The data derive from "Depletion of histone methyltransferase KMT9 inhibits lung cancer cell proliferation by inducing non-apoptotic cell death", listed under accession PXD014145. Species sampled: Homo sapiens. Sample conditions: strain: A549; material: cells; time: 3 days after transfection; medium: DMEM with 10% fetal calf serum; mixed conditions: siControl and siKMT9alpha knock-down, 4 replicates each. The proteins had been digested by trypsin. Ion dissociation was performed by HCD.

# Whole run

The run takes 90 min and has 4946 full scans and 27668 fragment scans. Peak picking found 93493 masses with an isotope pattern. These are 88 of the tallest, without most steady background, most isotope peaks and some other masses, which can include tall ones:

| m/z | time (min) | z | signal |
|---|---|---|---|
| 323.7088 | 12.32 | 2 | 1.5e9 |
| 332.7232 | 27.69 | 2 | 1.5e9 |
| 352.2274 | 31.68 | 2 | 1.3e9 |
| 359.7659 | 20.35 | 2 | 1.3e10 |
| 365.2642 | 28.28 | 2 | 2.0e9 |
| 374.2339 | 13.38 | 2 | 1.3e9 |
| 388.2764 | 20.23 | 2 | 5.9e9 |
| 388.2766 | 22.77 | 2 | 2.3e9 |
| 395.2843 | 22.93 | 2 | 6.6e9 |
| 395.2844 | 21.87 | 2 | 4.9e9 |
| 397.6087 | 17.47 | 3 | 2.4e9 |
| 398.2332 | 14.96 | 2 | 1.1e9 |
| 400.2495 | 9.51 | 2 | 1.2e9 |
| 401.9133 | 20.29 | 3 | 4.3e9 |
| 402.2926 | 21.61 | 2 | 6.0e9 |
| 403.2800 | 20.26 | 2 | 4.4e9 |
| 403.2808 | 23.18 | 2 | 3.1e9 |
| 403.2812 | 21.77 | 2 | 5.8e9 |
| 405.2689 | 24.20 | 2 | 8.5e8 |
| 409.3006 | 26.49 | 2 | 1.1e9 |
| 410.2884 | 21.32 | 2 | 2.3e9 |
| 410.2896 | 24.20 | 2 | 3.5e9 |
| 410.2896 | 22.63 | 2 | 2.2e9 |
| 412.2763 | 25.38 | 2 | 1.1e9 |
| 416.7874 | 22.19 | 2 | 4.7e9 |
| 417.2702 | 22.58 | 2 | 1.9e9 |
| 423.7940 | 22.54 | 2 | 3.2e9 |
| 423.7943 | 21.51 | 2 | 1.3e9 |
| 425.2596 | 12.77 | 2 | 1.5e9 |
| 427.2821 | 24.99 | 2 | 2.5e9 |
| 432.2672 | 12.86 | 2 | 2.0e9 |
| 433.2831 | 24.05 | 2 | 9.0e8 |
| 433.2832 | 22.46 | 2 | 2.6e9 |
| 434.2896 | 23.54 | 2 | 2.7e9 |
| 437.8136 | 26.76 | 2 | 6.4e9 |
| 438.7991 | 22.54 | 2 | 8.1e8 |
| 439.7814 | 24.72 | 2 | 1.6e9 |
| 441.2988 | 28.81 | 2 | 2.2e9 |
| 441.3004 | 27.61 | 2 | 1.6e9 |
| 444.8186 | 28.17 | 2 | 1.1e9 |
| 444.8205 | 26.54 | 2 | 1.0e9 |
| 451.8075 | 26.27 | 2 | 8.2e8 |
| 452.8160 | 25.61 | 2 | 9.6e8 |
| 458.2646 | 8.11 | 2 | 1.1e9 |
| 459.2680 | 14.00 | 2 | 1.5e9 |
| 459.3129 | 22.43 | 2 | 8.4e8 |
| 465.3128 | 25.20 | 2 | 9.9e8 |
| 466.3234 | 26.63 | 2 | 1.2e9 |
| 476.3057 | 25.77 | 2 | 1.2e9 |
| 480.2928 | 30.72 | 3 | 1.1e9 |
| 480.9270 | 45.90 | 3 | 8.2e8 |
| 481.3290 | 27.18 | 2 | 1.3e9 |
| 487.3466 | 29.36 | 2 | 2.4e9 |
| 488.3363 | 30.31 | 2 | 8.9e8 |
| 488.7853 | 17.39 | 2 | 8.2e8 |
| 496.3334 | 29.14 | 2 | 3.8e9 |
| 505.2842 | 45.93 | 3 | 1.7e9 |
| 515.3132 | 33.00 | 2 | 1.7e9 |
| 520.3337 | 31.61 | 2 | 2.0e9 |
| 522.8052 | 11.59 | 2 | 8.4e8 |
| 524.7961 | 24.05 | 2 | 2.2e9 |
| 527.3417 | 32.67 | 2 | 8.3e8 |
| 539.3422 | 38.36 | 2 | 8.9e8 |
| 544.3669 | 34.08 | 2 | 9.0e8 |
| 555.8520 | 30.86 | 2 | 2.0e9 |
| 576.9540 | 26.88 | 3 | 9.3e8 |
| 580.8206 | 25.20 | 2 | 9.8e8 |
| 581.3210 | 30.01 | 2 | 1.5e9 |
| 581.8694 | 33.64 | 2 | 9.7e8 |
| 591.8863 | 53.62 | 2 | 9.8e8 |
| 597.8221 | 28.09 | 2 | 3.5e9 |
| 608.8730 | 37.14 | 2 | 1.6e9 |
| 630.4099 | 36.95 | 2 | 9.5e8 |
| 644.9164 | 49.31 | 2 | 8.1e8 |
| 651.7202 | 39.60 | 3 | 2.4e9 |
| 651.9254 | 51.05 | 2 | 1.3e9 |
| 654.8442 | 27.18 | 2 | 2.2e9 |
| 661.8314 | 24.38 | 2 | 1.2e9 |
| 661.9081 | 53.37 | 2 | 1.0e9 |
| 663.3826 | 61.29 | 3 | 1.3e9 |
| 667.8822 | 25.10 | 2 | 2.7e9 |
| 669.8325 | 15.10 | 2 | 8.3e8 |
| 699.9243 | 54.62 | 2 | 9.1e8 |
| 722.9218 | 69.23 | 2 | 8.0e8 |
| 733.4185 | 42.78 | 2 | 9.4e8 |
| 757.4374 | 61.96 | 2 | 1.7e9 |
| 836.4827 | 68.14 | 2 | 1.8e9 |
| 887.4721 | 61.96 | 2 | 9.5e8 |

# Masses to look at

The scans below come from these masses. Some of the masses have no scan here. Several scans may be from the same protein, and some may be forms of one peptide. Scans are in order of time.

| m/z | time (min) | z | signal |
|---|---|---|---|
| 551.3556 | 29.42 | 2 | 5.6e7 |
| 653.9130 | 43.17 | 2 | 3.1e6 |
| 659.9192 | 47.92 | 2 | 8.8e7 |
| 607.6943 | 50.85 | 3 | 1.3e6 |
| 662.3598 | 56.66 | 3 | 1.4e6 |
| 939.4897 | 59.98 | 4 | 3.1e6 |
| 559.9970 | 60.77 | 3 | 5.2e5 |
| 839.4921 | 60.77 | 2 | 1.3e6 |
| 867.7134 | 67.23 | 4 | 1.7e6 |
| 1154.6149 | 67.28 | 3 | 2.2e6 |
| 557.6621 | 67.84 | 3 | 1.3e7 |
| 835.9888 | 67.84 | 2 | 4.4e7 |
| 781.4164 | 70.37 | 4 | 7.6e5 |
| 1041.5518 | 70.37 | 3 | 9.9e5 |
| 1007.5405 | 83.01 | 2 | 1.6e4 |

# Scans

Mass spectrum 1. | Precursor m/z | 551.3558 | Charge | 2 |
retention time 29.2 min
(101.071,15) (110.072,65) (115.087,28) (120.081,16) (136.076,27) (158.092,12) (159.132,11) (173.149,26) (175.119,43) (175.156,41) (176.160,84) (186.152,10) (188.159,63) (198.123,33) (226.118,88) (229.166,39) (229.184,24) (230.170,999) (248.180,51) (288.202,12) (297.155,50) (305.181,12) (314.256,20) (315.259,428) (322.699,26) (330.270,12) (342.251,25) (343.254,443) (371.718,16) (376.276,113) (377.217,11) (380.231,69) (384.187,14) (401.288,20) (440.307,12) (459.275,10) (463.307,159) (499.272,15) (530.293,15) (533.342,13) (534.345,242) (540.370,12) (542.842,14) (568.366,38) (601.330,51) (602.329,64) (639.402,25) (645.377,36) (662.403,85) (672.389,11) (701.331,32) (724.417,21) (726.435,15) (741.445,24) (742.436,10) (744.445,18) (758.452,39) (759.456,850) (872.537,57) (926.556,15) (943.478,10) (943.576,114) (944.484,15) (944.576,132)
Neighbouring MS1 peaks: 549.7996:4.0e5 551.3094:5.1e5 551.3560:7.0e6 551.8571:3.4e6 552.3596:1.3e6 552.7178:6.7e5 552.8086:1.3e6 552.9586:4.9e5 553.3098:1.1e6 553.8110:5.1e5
Peak labels:
mz,ion
230.170,tag ion
759.456,y6
343.254,b1
315.259,a1
534.345,y3
463.307,y2
376.276,y1
226.118,internal-GAP
380.231,y6^2
297.155,internal-GAPA
568.366,b4
639.402,b5
741.445,y6-H2O
371.718,y6-NH3^2
726.435,b6
542.842,p-NH3^2
540.370,a4
742.436,y6-NH3
Candidate sequences: {"(+229.16)-LGAPASK(+229.16)": 0.55, "another sequence or form": 0.45}

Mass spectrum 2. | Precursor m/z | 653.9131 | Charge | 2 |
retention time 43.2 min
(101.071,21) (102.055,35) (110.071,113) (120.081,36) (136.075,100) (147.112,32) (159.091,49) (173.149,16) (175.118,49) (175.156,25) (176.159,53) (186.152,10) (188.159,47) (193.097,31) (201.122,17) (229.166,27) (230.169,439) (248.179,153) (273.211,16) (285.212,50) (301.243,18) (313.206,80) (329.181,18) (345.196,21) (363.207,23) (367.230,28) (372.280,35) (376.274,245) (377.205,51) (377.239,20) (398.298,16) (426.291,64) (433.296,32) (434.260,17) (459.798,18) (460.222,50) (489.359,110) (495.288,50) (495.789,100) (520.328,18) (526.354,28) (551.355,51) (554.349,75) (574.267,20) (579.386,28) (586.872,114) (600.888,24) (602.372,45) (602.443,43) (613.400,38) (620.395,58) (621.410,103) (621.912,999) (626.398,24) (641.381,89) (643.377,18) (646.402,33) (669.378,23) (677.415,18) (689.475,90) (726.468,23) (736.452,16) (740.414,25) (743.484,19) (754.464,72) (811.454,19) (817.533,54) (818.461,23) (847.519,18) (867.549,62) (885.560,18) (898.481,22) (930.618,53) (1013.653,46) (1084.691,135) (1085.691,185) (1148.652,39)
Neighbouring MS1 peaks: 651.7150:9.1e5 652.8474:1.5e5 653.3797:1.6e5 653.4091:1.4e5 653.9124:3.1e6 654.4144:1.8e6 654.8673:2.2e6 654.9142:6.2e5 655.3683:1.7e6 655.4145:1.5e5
Peak labels:
mz,ion
621.912,p-CH4SO^2
230.169,tag ion
376.274,y1
489.359,y2
689.475,y4
641.381,b4-CH4SO
554.349,b3-CH4SO
754.464,b5-CH4SO
426.291,b2-CH4SO
867.549,b6-CH4SO
817.533,y5
930.618,y6
377.205,b1
602.443,y3
818.461,b5
101.071,Imm-Q
Candidate sequences: {"(+229.16)-M(+15.99)LQSIIK(+229.16)": 0.75, "(+229.16)-M(+15.99)LQSLLK(+229.16)": 0.15}

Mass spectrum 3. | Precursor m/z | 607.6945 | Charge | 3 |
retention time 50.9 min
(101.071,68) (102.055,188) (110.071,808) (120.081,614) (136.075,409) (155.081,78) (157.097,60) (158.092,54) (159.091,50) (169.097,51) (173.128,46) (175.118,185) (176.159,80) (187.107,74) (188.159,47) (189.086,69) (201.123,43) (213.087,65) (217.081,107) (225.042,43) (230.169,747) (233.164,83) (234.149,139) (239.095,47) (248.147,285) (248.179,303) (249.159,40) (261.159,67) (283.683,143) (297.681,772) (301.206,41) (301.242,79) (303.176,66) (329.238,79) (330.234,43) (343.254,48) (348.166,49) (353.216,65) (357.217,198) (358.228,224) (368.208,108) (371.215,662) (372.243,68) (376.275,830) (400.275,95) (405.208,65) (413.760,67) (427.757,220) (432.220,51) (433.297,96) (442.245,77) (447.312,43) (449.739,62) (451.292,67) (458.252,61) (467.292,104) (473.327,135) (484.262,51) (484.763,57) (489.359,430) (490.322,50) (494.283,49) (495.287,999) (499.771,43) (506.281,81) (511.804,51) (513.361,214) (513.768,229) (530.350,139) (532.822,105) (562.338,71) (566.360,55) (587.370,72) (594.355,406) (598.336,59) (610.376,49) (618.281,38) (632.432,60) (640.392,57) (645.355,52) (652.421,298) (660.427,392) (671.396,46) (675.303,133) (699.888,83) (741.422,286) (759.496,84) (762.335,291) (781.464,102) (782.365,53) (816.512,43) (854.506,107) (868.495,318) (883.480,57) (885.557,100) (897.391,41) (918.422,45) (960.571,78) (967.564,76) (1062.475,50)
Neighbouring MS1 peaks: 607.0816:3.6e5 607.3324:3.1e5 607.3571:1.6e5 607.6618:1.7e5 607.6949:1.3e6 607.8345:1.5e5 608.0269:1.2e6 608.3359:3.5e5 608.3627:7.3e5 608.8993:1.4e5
Peak labels:
mz,ion
495.287,b2
376.275,y1
110.071,Imm-H
297.681,b3^2
230.169,tag ion
371.215,b4^2
120.081,Imm-F
489.359,y2
136.075,Imm-Y
594.355,b3
868.495,y5
652.421,y3
741.422,b4
248.147,b2^2
358.228,b1
427.757,b5^2
102.055,Imm-E
217.081,internal-SE
854.506,b5
467.292,a2
781.464,y4
233.164,internal-FL-CO
967.564,y6
187.107,internal-VS
189.086,internal-SE-CO
101.071,Imm-Q
261.159,internal-FL
566.360,a3
169.097,internal-VS-H2O
511.804,b7-H2O^2
330.234,a1
Candidate sequences: {"(+229.16)-QHVFLVSEYLK(+229.16)": 0.99}

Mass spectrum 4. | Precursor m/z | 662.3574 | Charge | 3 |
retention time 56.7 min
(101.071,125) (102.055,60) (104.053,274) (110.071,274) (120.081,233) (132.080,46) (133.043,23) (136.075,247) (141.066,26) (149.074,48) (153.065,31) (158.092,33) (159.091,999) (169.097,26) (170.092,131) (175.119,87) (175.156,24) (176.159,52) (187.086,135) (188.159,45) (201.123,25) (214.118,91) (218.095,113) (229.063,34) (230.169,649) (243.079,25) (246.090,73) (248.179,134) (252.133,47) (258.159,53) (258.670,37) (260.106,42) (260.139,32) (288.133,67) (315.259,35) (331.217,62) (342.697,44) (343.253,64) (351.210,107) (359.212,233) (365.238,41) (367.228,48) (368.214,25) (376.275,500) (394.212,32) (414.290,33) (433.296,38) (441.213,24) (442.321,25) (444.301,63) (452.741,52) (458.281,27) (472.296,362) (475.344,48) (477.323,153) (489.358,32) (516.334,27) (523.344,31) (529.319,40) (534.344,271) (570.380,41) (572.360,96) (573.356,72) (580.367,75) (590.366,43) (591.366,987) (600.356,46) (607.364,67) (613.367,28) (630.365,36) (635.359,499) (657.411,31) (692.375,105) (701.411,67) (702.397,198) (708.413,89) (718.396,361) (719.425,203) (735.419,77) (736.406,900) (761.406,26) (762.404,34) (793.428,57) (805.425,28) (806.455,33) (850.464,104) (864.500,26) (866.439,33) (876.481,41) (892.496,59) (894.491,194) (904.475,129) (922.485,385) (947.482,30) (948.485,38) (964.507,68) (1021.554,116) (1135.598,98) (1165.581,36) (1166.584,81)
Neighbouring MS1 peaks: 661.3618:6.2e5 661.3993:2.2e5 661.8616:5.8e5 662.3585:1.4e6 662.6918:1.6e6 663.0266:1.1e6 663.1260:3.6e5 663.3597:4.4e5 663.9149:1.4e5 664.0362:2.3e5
Peak labels:
mz,ion
159.091,Imm-W
591.366,y4
736.406,b4
230.169,tag ion
376.275,y1
635.359,b3
922.485,b5
472.296,b2
718.396,b4-H2O
104.053,Imm-M
534.344,y3
136.075,Imm-Y
359.212,b1
719.425,y5
702.397,y5-NH3
894.491,a5
477.323,y2
904.475,b5-H2O
101.071,Imm-Q
1021.554,b6
218.095,internal-NM-CO
351.210,y5-H2O^2
850.464,y6
1135.598,b7
214.118,internal-VN
708.413,a4
246.090,internal-NM
573.356,y4-H2O
964.507,y7
607.364,a3
288.133,internal-TW
701.411,y5-H2O
444.301,a2
331.217,a1
102.055,Imm-E
260.106,internal-MQ
258.670,y3-H2O^2
260.139,internal-TW-CO
947.482,y7-NH3
516.334,y3-H2O
Candidate sequences: {"(+229.16)-ELYTWVNMQGGTK(+229.16)": 0.99}

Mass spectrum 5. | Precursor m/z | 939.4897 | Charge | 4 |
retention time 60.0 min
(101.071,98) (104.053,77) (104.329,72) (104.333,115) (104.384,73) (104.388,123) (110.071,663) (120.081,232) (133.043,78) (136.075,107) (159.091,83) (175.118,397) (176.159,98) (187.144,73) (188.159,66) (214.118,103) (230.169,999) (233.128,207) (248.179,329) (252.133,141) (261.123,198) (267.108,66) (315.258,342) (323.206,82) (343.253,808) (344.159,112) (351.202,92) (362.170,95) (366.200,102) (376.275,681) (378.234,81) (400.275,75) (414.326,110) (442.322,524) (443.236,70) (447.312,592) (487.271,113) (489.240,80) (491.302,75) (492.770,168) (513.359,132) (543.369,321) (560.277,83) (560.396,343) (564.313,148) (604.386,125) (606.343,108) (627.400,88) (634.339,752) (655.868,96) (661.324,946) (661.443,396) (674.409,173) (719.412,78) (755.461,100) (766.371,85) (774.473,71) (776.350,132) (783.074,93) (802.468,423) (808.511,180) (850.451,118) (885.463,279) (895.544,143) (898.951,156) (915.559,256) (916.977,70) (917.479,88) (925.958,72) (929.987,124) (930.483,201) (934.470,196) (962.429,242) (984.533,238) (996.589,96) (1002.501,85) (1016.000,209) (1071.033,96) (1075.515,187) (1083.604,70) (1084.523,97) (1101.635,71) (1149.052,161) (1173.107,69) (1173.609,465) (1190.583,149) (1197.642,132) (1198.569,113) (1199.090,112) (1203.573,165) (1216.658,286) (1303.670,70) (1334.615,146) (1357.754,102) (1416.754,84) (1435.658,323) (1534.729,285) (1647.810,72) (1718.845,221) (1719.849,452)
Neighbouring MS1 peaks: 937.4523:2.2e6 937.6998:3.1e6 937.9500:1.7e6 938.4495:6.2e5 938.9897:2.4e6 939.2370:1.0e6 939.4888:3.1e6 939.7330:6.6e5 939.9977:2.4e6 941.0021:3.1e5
Peak labels:
mz,ion
230.169,tag ion
343.253,b1
376.275,y1
110.071,Imm-H
447.312,y2
661.443,y4
560.396,y3
315.258,a1
543.369,y3-NH3
120.081,Imm-F
1016.000,b16^2
934.470,b15^2
808.511,y5
1149.052,b18^2
898.951,b14^2
1190.583,b9
895.544,y6
513.359,b3
344.159,internal-PYT-H2O
136.075,Imm-Y
1357.754,y10
755.461,b5
101.071,Imm-Q
1084.523,b17^2
996.589,y7
362.170,internal-PYT
627.400,b4
766.371,b18^3
1416.754,b11
133.043,Imm-C(cam)
104.053,Imm-M
400.275,b2
925.958,b15-NH3^2
1303.670,b10
Candidate sequences: {"(+229.16)-LGLNQC(+57.02)MSGIINHEAYHEVPYTTSFTLAK(+229.16) picked at isotope +2": 0.99}

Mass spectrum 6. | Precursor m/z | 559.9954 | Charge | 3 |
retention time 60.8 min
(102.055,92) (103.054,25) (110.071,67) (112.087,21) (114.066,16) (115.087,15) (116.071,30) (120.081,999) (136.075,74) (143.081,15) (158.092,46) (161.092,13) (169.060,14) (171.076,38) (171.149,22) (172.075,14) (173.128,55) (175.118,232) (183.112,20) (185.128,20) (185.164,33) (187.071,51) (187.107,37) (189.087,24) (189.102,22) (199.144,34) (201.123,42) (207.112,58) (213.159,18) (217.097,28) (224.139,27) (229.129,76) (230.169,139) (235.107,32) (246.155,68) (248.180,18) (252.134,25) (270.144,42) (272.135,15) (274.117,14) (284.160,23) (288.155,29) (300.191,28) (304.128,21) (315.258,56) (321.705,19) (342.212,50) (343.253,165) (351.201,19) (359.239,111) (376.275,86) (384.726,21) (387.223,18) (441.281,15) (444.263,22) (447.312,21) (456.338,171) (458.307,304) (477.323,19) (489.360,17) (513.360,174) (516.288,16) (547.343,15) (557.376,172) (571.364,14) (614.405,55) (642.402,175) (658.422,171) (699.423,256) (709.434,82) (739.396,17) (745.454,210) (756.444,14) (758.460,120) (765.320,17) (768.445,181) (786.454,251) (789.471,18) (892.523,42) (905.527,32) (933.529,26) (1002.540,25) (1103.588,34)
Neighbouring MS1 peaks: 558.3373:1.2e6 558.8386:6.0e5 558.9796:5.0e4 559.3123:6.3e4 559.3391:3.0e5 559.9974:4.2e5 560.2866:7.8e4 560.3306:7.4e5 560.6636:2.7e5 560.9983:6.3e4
Peak labels:
mz,ion
120.081,Imm-F
458.307,y4
699.423,b5
786.454,b6
175.118,y1
745.454,y7
768.445,b6-H2O
642.402,b4
513.360,b3
557.376,y5
456.338,b2
658.422,y6
343.253,b1
230.169,tag ion
758.460,a6
359.239,y3
102.055,Imm-E
229.129,y2-NH3
246.155,y2
207.112,internal-SF-CO
315.258,a1
614.405,a4
173.128,internal-TV-CO
187.071,internal-GE
342.212,y3-NH3
158.092,y1-NH3
201.123,internal-TV
270.144,internal-STV-H2O
892.523,y8
171.076,internal-ST-H2O
1103.588,b9-H2O
199.144,internal-VV
185.164,internal-VL-CO
235.107,internal-SF
905.527,a7
288.155,internal-STV
300.191,internal-TVV
217.097,internal-SF-H2O
933.529,b7
1002.540,b8-H2O
189.087,internal-ST
171.149,internal-VV-CO
112.087,Imm-R-NH3
185.128,internal-LA
183.112,internal-TV-H2O
213.159,internal-VL
387.223,internal-STVV
441.281,y4-NH3
169.060,internal-GE-H2O
161.092,internal-ST-CO
Candidate sequences: {"(+229.16)-ILGEGSFSTVVLAR": 0.99}

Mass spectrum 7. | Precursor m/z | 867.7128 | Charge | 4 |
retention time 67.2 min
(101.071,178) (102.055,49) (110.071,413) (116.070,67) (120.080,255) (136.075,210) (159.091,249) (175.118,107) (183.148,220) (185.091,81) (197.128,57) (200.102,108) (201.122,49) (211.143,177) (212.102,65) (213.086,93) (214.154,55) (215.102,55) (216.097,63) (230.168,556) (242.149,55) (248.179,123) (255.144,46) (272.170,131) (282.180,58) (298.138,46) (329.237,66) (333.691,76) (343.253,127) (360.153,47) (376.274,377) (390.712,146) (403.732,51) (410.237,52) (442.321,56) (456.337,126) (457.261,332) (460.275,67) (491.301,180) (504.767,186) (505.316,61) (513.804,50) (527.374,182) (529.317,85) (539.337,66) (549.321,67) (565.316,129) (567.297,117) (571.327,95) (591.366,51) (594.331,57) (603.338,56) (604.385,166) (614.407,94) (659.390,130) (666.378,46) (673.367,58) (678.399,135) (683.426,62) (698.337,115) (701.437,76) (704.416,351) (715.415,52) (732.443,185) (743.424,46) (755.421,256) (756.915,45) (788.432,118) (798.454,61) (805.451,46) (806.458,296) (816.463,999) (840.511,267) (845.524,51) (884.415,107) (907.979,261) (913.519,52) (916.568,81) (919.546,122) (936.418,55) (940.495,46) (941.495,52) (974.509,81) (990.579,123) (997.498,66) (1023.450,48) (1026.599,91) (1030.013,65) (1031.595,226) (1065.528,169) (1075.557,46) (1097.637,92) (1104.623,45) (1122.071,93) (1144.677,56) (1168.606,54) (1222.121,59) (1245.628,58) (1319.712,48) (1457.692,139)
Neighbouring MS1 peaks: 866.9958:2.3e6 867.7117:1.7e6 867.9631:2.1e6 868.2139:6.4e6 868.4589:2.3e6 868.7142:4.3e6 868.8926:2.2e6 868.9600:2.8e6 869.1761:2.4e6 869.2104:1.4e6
Peak labels:
mz,ion
816.463,b6
230.168,tag ion
110.071,Imm-H
907.979,y13^2
159.091,Imm-W
136.075,Imm-Y
527.374,b3
101.071,Imm-Q
1065.528,y16^2
1457.692,y12
272.170,y2
343.253,b1
456.337,b2
567.297,y5
698.337,y6
175.118,y1
884.415,y7
614.407,b4
1122.071,y17^2
1097.637,b9
1026.599,b8
701.437,b5
997.498,y8
1030.013,y15^2
683.426,b5-H2O
798.454,b6-H2O
282.180,internal-PLA
673.367,internal-AEDK(+229.16)
913.519,b7
410.237,internal-PLAQ
102.055,Imm-E
255.144,y2-NH3
Candidate sequences: {"(+229.16)-LLASSDPLAQIAEDK(+229.16)PYAELWMGTHPR": 0.99}

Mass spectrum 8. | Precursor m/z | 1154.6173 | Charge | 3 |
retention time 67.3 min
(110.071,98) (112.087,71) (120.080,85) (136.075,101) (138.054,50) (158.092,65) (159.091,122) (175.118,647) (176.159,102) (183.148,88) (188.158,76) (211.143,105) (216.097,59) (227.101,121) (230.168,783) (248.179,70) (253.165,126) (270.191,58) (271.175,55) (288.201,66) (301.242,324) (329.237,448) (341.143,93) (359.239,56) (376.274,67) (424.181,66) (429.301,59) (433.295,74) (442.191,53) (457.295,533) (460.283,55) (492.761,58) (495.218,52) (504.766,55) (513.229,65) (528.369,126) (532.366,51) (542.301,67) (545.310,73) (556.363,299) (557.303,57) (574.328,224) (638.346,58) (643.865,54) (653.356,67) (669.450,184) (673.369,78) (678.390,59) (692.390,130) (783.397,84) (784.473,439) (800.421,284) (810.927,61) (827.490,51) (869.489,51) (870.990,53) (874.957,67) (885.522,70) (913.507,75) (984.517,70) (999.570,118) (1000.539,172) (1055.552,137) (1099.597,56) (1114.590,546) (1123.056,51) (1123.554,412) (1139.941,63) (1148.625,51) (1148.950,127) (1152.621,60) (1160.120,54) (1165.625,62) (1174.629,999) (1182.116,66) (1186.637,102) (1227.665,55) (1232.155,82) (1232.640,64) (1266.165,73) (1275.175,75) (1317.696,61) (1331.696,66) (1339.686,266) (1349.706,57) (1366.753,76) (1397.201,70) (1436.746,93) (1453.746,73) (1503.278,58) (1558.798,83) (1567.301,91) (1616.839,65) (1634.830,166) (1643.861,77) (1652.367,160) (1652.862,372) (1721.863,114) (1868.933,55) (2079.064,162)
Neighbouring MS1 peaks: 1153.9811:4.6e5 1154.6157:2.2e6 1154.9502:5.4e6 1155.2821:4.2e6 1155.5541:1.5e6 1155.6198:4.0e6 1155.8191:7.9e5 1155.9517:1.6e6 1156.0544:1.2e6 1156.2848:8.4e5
Peak labels:
mz,ion
1174.629,y21^2
230.168,tag ion
175.118,y1
1114.590,b8
457.295,b2
329.237,b1
784.473,b5
301.242,a1
556.363,b3
800.421,y7
1339.686,y24^2
574.328,y5
669.450,b4
1000.539,y9
1634.830,y15
2079.064,y19
692.390,b10^2
1148.950,p-NH3^3
528.369,a3
227.101,internal-PE
999.570,b7
1721.863,y16
211.143,internal-PL
1186.637,y11
136.075,Imm-Y
341.143,internal-PEN
1567.301,y28^2
183.148,internal-PL-CO
120.080,Imm-F
783.397,y7-NH3
1558.798,y28-NH3^2
1366.753,b10-NH3
913.507,y8
1275.175,b21^2
1453.746,y26^2
1266.165,b21-H2O^2
112.087,Imm-R-NH3
1397.201,y25^2
885.522,b6
288.201,y2
1182.116,b19^2
513.229,internal-PENTA
158.092,y1-NH3
1165.625,y21-H2O^2
216.097,internal-TN
429.301,a2
1503.278,y27^2
270.191,y2-H2O
557.303,y5-NH3
1349.706,y12
359.239,y3
1099.597,y10
1868.933,y17
1227.665,b9
271.175,y2-NH3
460.283,y4
870.990,b13^2
442.191,internal-PENT
Candidate sequences: {"(+229.16)-VQVLDTNDLRPLFSPTSYSVSLPENTAIR": 0.99}

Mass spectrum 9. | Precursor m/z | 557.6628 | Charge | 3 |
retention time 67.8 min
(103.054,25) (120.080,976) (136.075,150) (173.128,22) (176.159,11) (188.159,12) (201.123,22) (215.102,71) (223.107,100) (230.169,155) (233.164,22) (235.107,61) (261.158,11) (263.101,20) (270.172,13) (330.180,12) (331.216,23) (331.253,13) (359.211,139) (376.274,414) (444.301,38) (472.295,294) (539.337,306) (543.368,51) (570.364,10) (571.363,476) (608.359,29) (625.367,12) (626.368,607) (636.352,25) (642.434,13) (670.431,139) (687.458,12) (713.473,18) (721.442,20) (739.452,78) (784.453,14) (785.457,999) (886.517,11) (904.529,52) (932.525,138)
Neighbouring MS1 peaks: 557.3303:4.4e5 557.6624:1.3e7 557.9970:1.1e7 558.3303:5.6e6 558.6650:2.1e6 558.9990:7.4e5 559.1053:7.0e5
Peak labels:
mz,ion
785.457,b5
120.080,Imm-F
626.368,y3
571.363,b3
376.274,y1
539.337,y2
472.295,b2
230.169,tag ion
136.075,Imm-Y
359.211,b1
670.431,b4
932.525,b6
739.452,y4
215.102,internal-VD
235.107,internal-DF-CO
904.529,a6
543.368,a3
444.301,a2
608.359,y3-H2O
331.216,a1
201.123,internal-LS
173.128,internal-LS-CO
233.164,internal-FL-CO
721.442,y4-H2O
263.101,internal-DF
642.434,a4
270.172,y2^2
886.517,y5
261.158,internal-FL
Candidate sequences: {"(+229.16)-ELVVDFLSYK(+229.16)": 0.99}

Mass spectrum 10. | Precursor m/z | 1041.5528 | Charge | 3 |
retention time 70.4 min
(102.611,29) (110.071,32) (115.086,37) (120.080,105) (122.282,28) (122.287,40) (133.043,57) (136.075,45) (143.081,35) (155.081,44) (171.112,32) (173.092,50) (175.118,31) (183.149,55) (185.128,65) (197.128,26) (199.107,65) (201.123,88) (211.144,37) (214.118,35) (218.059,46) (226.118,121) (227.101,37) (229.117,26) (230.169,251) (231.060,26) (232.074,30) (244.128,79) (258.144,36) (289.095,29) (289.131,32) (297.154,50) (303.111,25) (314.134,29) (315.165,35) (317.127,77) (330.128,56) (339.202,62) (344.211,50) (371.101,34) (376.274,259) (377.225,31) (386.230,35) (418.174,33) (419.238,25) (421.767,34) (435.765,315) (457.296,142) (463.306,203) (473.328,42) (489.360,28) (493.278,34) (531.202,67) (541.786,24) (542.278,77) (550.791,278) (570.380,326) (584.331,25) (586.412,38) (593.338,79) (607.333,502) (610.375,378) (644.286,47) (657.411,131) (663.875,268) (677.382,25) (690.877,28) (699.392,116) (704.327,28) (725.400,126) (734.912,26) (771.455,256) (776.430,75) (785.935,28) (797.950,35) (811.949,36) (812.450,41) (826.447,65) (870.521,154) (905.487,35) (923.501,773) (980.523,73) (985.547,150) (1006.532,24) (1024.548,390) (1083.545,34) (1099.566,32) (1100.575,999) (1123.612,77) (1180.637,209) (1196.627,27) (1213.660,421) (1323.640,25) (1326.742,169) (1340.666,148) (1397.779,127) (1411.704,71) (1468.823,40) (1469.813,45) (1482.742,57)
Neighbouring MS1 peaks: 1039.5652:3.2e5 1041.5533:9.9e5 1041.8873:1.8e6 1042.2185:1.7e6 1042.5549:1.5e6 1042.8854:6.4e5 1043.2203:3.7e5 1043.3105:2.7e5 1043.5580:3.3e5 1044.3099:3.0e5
Peak labels:
mz,ion
1100.575,b8
923.501,y6
1213.660,b9
1024.548,y7
610.375,y3
570.380,b3
376.274,y1
771.455,b5
230.169,tag ion
1180.637,y9
463.306,y2
1326.742,b10
870.521,b6
985.547,b7
1340.666,y10
457.296,b2
657.411,b4
1397.779,b11
725.400,y4
226.118,internal-AAT-H2O
120.080,Imm-F
201.123,internal-LS
244.128,internal-AAT
317.127,internal-C(+57.02)GV
1123.612,y8
1411.704,y11
826.447,y5
199.107,internal-TP
185.128,internal-LA
133.043,Imm-C(cam)
1482.742,y12
330.128,internal-VDD
297.154,internal-LSN-H2O
344.211,b1
173.092,internal-AT
218.059,internal-C(+57.02)G
155.081,internal-AT-H2O
1468.823,b12
115.086,internal-AA-CO
258.144,internal-GVT
315.165,internal-LSN
214.118,internal-NV
143.081,internal-AA
905.487,y6-H2O
1083.545,b8-NH3
418.174,internal-C(+57.02)GVT
171.112,internal-TP-CO
232.074,internal-AC(+57.02)
314.134,internal-PTD
289.095,internal-AC(+57.02)G
1196.627,b9-NH3
229.117,internal-DI
231.060,internal-DD
1323.640,y10-NH3
303.111,internal-AAC(+57.02)
1006.532,y7-H2O
Candidate sequences: {"(+229.16)-NILSNVDDILAATAAAC(+57.02)GVTPTDFSK(+229.16)": 0.99}

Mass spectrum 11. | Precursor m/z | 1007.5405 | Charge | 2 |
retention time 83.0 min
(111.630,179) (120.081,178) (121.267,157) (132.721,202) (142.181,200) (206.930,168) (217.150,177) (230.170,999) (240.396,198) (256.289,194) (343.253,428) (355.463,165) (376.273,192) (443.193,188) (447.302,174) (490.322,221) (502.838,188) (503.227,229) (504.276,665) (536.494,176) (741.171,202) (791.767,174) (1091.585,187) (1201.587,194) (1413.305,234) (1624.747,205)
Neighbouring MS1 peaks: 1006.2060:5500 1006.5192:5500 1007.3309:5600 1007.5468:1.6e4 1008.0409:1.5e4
Peak labels: -
Candidate sequences: no confident match

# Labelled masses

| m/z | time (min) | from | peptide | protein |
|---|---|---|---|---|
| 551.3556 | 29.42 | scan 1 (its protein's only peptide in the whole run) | (+229.16)-LGAPASK(+229.16) (uncertain) | CBX2 (or a close relative), if the peptide is right (rests on one peptide) |
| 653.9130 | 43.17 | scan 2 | (+229.16)-M(+15.99)LQSIIK(+229.16) (I or L uncertain) | MYO6 (or a close relative) |
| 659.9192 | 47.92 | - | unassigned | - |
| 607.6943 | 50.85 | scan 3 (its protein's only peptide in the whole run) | (+229.16)-QHVFLVSEYLK(+229.16) | RNASEH2B (rests on one peptide) |
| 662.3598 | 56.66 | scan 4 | (+229.16)-ELYTWVNMQGGTK(+229.16) | NEK9 |
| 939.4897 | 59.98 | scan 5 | (+229.16)-LGLNQC(+57.02)MSGIINHEAYHEVPYTTSFTLAK(+229.16) picked at isotope +2 | NEK9 |
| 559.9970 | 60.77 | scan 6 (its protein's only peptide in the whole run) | (+229.16)-ILGEGSFSTVVLAR | PDPK1 (or a close relative) (rests on one peptide) |
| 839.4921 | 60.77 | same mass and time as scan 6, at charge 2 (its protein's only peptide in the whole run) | (+229.16)-ILGEGSFSTVVLAR | PDPK1 (or a close relative) (rests on one peptide) |
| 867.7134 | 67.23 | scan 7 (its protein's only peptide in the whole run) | (+229.16)-LLASSDPLAQIAEDK(+229.16)PYAELWMGTHPR | MPI (rests on one peptide) |
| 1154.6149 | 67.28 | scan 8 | (+229.16)-VQVLDTNDLRPLFSPTSYSVSLPENTAIR | FAT1 |
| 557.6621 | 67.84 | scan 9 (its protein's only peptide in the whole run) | (+229.16)-ELVVDFLSYK(+229.16) | BCL2L1 (rests on one peptide) |
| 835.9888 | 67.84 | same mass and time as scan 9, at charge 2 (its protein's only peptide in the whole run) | (+229.16)-ELVVDFLSYK(+229.16) | BCL2L1 (rests on one peptide) |
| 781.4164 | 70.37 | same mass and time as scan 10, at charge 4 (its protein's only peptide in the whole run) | (+229.16)-NILSNVDDILAATAAAC(+57.02)GVTPTDFSK(+229.16) | QSER1 (rests on one peptide) |
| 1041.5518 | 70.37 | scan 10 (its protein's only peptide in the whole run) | (+229.16)-NILSNVDDILAATAAAC(+57.02)GVTPTDFSK(+229.16) | QSER1 (rests on one peptide) |
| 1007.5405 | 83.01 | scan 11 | unassigned | - |

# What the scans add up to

- Scans 4 and 5: 2 peptides of Serine/threonine-protein kinase Nek9 (NEK9, Q8TD19). These scans cover residues 389-401 and 564-592 of its 979 residues.